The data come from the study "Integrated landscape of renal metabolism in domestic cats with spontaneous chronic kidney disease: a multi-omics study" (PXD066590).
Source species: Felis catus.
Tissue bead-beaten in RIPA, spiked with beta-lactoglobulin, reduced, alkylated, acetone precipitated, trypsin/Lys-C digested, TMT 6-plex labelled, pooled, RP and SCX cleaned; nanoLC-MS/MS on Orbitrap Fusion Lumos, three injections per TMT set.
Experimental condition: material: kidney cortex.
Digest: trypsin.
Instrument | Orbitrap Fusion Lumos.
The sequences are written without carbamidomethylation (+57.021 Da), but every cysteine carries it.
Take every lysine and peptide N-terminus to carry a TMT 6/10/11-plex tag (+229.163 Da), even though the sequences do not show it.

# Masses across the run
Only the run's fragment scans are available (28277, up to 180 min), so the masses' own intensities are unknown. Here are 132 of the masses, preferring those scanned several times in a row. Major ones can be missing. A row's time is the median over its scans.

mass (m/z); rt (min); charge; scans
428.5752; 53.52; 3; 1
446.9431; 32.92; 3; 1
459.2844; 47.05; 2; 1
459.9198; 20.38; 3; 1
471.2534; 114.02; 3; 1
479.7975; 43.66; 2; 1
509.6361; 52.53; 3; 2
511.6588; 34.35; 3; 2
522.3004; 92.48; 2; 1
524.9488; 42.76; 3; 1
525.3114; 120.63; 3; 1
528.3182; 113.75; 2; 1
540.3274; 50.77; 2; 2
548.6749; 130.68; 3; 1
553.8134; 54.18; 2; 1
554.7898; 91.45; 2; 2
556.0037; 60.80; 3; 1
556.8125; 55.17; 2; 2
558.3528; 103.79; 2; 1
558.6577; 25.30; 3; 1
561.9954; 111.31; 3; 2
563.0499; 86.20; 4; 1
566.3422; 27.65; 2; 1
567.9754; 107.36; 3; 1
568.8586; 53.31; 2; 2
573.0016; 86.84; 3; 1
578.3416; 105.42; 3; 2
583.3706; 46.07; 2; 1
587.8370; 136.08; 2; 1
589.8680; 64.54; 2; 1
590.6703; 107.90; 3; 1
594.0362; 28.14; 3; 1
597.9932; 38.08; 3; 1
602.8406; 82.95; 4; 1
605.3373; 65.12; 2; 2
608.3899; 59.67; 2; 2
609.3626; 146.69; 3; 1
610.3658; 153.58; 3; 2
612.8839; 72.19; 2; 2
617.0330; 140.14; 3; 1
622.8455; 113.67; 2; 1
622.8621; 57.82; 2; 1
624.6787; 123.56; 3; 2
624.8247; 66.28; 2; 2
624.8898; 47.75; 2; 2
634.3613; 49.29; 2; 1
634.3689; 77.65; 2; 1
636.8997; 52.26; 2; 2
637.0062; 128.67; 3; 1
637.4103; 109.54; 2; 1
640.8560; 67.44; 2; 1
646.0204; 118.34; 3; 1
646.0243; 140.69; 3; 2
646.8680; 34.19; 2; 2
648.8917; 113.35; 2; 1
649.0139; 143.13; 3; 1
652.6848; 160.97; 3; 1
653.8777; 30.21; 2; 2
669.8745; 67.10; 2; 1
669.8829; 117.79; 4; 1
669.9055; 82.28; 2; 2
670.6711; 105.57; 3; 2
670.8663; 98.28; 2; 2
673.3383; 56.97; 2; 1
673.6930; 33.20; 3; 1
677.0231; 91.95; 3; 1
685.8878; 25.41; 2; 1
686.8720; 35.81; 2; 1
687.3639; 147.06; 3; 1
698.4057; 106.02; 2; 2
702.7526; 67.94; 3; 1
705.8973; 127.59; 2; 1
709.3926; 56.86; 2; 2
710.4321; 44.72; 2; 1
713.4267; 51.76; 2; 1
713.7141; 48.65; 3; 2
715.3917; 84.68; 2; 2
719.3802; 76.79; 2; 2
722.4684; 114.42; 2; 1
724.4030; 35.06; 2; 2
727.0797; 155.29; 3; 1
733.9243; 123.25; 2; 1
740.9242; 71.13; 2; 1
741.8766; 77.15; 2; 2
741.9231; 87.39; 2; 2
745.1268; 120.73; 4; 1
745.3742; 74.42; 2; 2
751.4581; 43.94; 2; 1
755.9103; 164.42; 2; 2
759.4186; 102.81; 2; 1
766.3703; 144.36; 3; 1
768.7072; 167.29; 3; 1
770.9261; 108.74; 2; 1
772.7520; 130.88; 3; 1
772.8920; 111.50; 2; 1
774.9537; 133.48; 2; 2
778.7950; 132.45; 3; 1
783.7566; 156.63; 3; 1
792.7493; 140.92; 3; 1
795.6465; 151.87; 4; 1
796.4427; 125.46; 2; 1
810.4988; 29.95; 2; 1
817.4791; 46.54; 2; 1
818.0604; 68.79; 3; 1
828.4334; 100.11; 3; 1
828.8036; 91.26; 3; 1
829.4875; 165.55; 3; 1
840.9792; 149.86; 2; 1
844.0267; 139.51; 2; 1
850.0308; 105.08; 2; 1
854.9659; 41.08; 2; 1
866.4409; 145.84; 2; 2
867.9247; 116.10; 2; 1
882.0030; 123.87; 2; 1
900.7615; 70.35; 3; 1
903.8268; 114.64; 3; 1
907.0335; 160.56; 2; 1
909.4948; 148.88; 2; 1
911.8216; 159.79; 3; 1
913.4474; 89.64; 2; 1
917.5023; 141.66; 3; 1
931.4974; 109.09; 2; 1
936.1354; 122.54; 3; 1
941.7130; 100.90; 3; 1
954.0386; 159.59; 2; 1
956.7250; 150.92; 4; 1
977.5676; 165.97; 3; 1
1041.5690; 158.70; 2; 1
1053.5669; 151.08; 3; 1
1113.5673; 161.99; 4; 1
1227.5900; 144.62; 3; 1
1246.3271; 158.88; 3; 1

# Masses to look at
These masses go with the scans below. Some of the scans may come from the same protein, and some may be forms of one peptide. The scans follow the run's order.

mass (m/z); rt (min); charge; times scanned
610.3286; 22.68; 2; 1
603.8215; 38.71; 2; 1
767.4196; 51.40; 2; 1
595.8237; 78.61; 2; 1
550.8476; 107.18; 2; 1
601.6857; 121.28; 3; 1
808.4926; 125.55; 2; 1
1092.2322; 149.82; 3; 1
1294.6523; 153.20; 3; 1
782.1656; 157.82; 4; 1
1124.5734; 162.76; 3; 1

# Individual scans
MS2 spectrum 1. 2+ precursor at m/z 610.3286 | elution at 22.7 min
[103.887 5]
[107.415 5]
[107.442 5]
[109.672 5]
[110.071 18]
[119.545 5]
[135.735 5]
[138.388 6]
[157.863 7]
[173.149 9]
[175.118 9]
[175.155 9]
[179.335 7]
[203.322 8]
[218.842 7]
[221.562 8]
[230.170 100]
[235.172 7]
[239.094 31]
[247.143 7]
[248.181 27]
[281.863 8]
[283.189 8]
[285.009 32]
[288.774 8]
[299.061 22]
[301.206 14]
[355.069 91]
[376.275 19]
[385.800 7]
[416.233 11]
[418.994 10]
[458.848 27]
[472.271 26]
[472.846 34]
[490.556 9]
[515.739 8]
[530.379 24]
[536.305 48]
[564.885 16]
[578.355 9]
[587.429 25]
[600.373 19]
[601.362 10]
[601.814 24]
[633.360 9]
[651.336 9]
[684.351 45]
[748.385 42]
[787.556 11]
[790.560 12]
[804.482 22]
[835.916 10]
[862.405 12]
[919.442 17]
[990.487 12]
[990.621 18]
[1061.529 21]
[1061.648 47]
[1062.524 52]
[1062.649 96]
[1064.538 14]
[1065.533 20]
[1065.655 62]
Identified fragments:
376.275 → y1 +K
536.305 → y2 +C
651.336 → y3 +D
748.385 → y4 +P
919.442 → y6 +GN
301.206 → b1 +A
472.271 → b3 +GN
684.351 → b5 +PD
601.814 → parent-NH3(2+)
230.170 → whole tag
Putative peptide: AGNPDCK, probability 99%

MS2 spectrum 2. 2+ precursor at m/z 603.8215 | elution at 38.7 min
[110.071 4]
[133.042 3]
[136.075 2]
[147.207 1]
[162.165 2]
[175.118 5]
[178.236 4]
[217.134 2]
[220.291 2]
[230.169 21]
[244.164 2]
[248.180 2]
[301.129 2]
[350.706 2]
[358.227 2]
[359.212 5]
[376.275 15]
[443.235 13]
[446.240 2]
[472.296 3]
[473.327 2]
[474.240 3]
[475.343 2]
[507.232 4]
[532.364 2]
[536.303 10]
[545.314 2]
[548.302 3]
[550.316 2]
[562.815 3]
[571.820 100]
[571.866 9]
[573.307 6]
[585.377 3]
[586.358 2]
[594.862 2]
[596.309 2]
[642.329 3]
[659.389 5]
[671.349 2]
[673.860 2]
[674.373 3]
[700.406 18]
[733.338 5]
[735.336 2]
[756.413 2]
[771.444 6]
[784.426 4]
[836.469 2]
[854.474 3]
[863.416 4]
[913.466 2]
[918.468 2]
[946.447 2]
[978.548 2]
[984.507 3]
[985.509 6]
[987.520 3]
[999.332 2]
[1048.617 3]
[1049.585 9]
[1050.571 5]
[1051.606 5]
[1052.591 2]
Identified fragments:
175.118 → y1 +R
507.232 → y4 +AM(+15.99)N
735.336 → y6 +LD
359.212 → b1 +E
472.296 → b2 +I
585.377 → b3 +L
700.406 → b4 +D
771.444 → b5 +A
918.468 → b6 +M(+15.99)
443.235 → y4-CH4SO
671.349 → y6-CH4SO
784.426 → y7-CH4SO
854.474 → b6-CH4SO
571.820 → parent-CH4SO(2+)
230.169 → whole tag
Putative peptide: EILDAM(+15.99)NR, probability 90%

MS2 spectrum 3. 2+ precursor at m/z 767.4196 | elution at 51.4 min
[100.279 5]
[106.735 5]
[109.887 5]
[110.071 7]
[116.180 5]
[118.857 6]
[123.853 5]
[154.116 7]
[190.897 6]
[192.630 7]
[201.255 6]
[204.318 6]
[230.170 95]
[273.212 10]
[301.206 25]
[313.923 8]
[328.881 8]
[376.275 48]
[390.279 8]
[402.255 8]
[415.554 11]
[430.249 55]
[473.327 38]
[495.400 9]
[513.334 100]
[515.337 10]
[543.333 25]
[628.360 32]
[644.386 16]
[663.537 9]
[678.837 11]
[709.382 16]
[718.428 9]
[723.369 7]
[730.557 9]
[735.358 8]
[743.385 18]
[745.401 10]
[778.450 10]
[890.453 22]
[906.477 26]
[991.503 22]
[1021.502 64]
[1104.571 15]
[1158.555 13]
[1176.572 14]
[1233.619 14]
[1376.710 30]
Identified fragments:
376.275 → y1 +K
513.334 → y2 +H
628.360 → y3 +D
743.385 → y4 +D
890.453 → y5 +F
991.503 → y6 +T
1233.619 → y8 +EI
301.206 → b1 +A
430.249 → b2 +E
543.333 → b3 +I
644.386 → b4 +T
906.477 → b6 +FD
1021.502 → b7 +D
1158.555 → b8 +H
273.212 → a1
402.255 → a2
515.337 → a3
110.071 → immonium H
230.170 → whole tag
Putative peptide: AEITFDDHK, probability 99%

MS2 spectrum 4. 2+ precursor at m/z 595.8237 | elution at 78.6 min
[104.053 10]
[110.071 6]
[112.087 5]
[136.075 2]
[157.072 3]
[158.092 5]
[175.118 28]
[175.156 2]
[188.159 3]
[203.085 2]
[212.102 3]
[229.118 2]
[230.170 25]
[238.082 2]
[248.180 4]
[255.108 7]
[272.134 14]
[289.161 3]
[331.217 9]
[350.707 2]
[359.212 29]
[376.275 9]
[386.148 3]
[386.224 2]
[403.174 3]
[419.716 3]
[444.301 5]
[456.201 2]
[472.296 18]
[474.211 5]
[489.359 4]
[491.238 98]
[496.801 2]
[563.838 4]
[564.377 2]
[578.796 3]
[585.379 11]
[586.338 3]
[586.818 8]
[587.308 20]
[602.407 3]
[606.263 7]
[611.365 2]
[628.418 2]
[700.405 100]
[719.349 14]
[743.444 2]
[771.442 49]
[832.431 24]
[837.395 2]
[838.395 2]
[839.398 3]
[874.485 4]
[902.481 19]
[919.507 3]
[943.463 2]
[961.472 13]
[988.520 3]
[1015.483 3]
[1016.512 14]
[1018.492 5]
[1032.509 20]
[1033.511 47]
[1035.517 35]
Compared with scan 2, the neutral mass is about 16.00 Da lighter. The peaks in common include scan 2's b1, b2, b3, b4, b5 and y1. Shifted by that mass: that scan's b6 to 902.481, y4 to 491.238, y6 to 719.349.
Identified fragments:
175.118 → y1 +R
289.161 → y2 +N
491.238 → y4 +AM
606.263 → y5 +D
719.349 → y6 +L
832.431 → y7 +I
359.212 → b1 +E
472.296 → b2 +I
585.379 → b3 +L
700.405 → b4 +D
771.442 → b5 +A
902.481 → b6 +M
158.092 → y1-NH3
272.134 → y2-NH3
403.174 → y3-NH3
474.211 → y4-NH3
331.217 → a1
444.301 → a2
743.444 → a5
874.485 → a6
586.818 → parent-H2O(2+)
587.308 → parent-NH3(2+)
203.085 → internal AM
229.118 → internal LD
104.053 → immonium M
112.087 → immonium R-NH3
230.170 → whole tag
Putative peptide: EILDAMNR, probability 99%

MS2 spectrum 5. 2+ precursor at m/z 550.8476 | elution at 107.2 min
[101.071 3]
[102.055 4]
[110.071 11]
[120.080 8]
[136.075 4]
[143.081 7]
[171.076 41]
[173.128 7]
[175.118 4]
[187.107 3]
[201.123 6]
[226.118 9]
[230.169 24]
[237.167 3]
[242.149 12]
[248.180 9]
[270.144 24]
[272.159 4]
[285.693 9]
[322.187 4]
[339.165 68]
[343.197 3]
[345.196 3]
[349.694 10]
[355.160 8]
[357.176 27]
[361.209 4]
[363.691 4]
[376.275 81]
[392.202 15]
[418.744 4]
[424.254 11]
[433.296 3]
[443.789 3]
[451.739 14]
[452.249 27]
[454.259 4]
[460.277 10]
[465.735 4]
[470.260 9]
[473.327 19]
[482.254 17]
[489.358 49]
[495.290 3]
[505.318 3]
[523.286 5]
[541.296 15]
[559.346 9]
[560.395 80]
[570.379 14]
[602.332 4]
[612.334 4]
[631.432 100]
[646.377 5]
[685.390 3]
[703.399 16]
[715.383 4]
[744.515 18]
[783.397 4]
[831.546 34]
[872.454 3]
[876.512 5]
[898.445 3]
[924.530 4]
Identified fragments: none made
Putative peptide: unassigned

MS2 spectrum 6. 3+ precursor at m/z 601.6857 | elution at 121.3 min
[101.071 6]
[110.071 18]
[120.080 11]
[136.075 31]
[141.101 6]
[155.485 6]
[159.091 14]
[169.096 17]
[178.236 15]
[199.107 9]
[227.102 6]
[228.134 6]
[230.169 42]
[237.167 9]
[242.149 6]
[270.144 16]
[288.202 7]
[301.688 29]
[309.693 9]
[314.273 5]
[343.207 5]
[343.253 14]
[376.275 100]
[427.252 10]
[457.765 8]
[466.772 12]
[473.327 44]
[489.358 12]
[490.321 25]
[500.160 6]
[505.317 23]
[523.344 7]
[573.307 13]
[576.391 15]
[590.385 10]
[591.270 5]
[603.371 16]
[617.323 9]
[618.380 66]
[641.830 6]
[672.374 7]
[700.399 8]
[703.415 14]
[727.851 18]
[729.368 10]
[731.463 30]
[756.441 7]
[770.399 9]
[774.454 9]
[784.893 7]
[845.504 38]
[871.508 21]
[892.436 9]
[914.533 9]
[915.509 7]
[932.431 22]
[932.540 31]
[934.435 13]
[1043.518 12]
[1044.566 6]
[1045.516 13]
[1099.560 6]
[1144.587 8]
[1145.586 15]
Identified fragments:
376.275 → y1 +K
505.317 → y2 +E
301.688 → y3(2+) +P
703.415 → y4 +T
774.454 → y5 +A
871.508 → y6 +P
343.253 → b1 +L
490.321 → b2 +F
618.380 → b3 +Q
731.463 → b4 +L
845.504 → b5 +N
932.540 → b6 +S
343.207 → y4-H2O(2+)
756.441 → y5-H2O
427.252 → y6-H2O(2+)
914.533 → b6-H2O
915.509 → b6-NH3
590.385 → a3
141.101 → internal PA-CO
169.096 → internal PA
199.107 → internal TP
227.102 → internal PE
228.134 → internal LN
242.149 → internal QL
270.144 → internal PAT
101.071 → immonium Q
120.080 → immonium F
230.169 → whole tag
Putative peptide: LFQLNSPATPEK, probability 99%

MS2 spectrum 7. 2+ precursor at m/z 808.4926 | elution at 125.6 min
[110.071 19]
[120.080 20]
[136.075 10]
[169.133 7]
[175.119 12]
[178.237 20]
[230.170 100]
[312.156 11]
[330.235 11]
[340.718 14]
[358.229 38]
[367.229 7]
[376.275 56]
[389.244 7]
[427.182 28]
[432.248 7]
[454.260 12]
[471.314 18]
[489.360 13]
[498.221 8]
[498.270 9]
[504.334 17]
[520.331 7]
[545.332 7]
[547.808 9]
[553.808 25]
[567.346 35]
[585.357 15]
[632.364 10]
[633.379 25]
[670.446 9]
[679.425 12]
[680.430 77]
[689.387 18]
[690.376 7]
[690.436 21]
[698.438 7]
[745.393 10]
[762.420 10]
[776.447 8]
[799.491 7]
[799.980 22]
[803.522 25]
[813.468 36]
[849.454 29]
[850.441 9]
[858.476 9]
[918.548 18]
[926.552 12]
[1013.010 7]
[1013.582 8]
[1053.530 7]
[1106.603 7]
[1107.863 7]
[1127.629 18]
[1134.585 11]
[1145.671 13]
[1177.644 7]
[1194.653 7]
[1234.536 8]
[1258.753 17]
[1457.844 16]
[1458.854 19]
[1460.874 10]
Identified fragments:
376.275 → y1 +K
489.360 → y2 +I
690.436 → y4 +SN
803.522 → y5 +I
918.548 → y6 +D
1145.671 → y8 +NI
1258.753 → y9 +L
358.229 → b1 +Q
471.314 → b2 +L
585.357 → b3 +N
698.438 → b4 +I
813.468 → b5 +D
926.552 → b6 +I
1013.582 → b7 +S
1127.629 → b8 +N
567.346 → b3-H2O
680.430 → b4-H2O
330.235 → a1
670.446 → a4
799.491 → parent-H2O(2+)
799.980 → parent-NH3(2+)
230.170 → whole tag
Putative peptide: QLNIDISNIK, probability 99%

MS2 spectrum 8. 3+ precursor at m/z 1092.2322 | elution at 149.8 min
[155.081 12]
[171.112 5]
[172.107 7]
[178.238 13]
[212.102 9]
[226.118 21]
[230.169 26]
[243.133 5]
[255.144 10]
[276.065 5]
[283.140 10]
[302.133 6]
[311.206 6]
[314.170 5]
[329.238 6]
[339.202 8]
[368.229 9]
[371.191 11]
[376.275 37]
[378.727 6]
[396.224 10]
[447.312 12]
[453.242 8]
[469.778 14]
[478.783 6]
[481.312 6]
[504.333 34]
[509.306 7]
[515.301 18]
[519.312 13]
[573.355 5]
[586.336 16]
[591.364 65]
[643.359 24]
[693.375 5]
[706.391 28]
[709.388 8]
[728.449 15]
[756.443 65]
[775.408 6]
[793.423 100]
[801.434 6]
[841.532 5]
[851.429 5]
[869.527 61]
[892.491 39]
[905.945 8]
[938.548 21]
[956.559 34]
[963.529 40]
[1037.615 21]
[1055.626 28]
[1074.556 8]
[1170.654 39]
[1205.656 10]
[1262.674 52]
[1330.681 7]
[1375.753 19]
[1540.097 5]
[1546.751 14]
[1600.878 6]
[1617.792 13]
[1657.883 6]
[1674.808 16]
Identified fragments:
376.275 → y1 +K
447.312 → y2 +A
504.333 → y3 +G
591.364 → y4 +S
706.391 → y5 +D
793.423 → y6 +S
892.491 → y7 +V
963.529 → y8 +A
1205.656 → y10 +LE
1262.674 → y11 +G
1375.753 → y12 +L
1600.878 → y15 +PGA
1657.883 → y16 +G
329.238 → b1 +V
515.301 → b3 +GE
586.336 → b4 +A
643.359 → b5 +G
756.443 → b6 +L
869.527 → b7 +L
956.559 → b8 +S
1055.626 → b9 +V
1170.654 → b10 +D
1330.681 → b11 +C
1546.751 → b13 +SE
1617.792 → b14 +A
1674.808 → b15 +G
573.355 → y4-H2O
775.408 → y6-H2O
1074.556 → y9-H2O
938.548 → b8-H2O
1037.615 → b9-H2O
728.449 → a6
841.532 → a7
155.081 → internal GP
171.112 → internal GL
212.102 → internal GPG
226.118 → internal AGP
243.133 → internal LE
276.065 → internal DC
283.140 → internal AGPG
302.133 → internal SVD
314.170 → internal LEA
339.202 → internal PGAL
371.191 → internal EAGL
396.224 → internal PGALG
509.306 → internal PGALGL
230.169 → whole tag
Putative peptide: VGEAGLLSVDCSEAGPGALGLEAVSDSGAK, probability 99%

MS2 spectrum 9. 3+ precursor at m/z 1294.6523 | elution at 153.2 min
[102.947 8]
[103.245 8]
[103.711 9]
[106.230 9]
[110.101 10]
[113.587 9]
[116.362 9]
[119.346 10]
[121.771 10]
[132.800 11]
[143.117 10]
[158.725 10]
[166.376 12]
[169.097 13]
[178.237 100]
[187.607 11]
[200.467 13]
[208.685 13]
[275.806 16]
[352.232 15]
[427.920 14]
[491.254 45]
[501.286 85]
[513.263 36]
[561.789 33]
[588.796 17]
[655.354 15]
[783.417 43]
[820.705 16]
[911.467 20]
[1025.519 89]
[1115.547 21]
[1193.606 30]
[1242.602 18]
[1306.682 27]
Identified fragments:
491.254 → y4
1242.602 → y10
501.286 → b3 +VGD
655.354 → b5 +PG
783.417 → b6 +Q
911.467 → b8 +AG
1025.519 → b9 +N
1193.606 → b11 +PA
1306.682 → b12 +L
169.097 → internal PA
Putative peptide: VGDPGQAGNPALVSAYGAGLEGGTTGIQSEFFINTTR, probability 90%

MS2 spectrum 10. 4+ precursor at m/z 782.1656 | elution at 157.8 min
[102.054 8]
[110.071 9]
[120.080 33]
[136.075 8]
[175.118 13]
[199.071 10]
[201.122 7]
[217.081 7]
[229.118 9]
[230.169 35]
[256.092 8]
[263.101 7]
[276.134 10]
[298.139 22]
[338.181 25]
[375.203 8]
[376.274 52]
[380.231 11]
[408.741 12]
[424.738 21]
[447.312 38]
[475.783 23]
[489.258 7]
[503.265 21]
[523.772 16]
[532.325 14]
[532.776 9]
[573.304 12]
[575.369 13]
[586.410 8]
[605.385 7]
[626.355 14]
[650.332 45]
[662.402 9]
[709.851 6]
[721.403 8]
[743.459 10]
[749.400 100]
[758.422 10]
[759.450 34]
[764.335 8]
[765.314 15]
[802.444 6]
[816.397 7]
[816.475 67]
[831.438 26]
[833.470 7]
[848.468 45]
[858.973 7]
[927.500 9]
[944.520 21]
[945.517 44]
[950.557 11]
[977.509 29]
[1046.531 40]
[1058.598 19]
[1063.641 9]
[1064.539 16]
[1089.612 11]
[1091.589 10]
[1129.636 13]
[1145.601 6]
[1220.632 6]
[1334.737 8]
Identified fragments:
376.274 → y1 +K
447.312 → y2 +A
575.369 → y3 +Q
662.402 → y4 +S
759.450 → y5 +P
380.231 → y5(2+)
816.475 → y6 +G
408.741 → y6(2+)
945.517 → y7 +E
1058.598 → y8 +I
1129.636 → y9 +A
503.265 → b3 +SAD
650.332 → b4 +F
749.400 → b5 +V
848.468 → b6 +V
977.509 → b7 +E
1064.539 → b8 +S
1220.632 → b10 +VG
927.500 → y7-H2O
758.422 → y13-H2O(2+)
1046.531 → b8-H2O
1145.601 → b9-H2O
721.403 → a5
199.071 → internal ES-H2O
201.122 → internal SL
217.081 → internal ES
229.118 → internal VE
263.101 → internal DF
276.134 → internal GFA
102.054 → immonium E
120.080 → immonium F
230.169 → whole tag
Putative peptide: SADFVVESVGSEVGSLGFAIEGPSQAK, probability 99%

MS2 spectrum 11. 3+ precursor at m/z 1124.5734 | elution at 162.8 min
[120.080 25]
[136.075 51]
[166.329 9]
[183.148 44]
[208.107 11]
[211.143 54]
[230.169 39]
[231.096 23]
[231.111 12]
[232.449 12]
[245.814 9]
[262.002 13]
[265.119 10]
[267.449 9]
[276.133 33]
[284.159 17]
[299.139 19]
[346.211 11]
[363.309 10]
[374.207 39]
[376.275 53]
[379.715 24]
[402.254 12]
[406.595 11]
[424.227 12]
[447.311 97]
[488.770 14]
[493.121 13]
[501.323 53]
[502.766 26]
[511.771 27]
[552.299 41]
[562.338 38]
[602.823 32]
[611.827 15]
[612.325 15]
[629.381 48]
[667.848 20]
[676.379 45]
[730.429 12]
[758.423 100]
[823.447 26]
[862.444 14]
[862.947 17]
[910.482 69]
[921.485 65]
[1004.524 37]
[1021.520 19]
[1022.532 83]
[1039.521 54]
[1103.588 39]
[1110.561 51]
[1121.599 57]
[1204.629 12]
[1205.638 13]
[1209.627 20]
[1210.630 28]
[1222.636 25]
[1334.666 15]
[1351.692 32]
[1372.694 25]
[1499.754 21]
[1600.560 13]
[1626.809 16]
Identified fragments:
376.275 → y1 +K
447.311 → y2 +A
562.338 → y3 +D
676.379 → y4 +N
823.447 → y5 +F
910.482 → y6 +S
1039.521 → y7 +E
1110.561 → y8 +A
1209.627 → y9 +V
1372.694 → y10 +Y
402.254 → b2 +TA
501.323 → b3 +V
629.381 → b4 +Q
758.423 → b5 +E
921.485 → b6 +Y
1022.532 → b7 +T
1121.599 → b8 +V
1351.692 → b10 +TE
1626.809 → b12 +FQ
1021.520 → y7-H2O
1004.524 → b7-H2O
1103.588 → b8-H2O
1204.629 → b9-H2O
1334.666 → b10-NH3
730.429 → a5
183.148 → internal PL-CO
211.143 → internal PL
231.096 → internal TE
265.119 → internal YT
276.133 → internal FQ
374.207 → internal PLY
120.080 → immonium F
136.075 → immonium Y
230.169 → whole tag
1205.638 → b9-H2O isotope
1210.630 → y9 isotope
Putative peptide: TAVQEYTVTEFQPLYYVAESFNDAK, probability 99%

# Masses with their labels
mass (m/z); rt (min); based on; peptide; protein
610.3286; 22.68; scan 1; AGNPDCK; XDH
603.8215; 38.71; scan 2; EILDAM(+15.99)NR; glycerol kinase (A0ABI7YSC8)
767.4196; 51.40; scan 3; AEITFDDHK; FLNB
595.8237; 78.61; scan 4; EILDAMNR; glycerol kinase (A0ABI7YSC8)
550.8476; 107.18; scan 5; unknown; -
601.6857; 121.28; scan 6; LFQLNSPATPEK; XDH
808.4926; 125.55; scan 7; QLNIDISNIK; glycerol kinase (A0ABI7YSC8)
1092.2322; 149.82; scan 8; VGEAGLLSVDCSEAGPGALGLEAVSDSGAK; FLNB
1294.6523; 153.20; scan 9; VGDPGQAGNPALVSAYGAGLEGGTTGIQSEFFINTTR; FLNB
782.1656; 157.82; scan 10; SADFVVESVGSEVGSLGFAIEGPSQAK; FLNB
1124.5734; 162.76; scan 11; TAVQEYTVTEFQPLYYVAESFNDAK; PAH

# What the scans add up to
- Scans 1 and 6: 2 peptides of Xanthine dehydrogenase/oxidase (XDH, Q9MYW6). These scans cover residues 1282-1288 and 1292-1303 of its 1331 residues.
- Scans 2, 4 and 7: 2 peptides of glycerol kinase (GK, A0ABI7YSC8). These scans cover residues 77-86 and 466-473 of its 613 residues.
- Scans 3, 8, 9 and 10: 4 peptides of Calponin-homology (CH) domain-containing protein (FLNB, A0ABI7YC43). These scans cover residues 567-593, 1148-1177, 2267-2275 and 2406-2442 of its 2633 residues.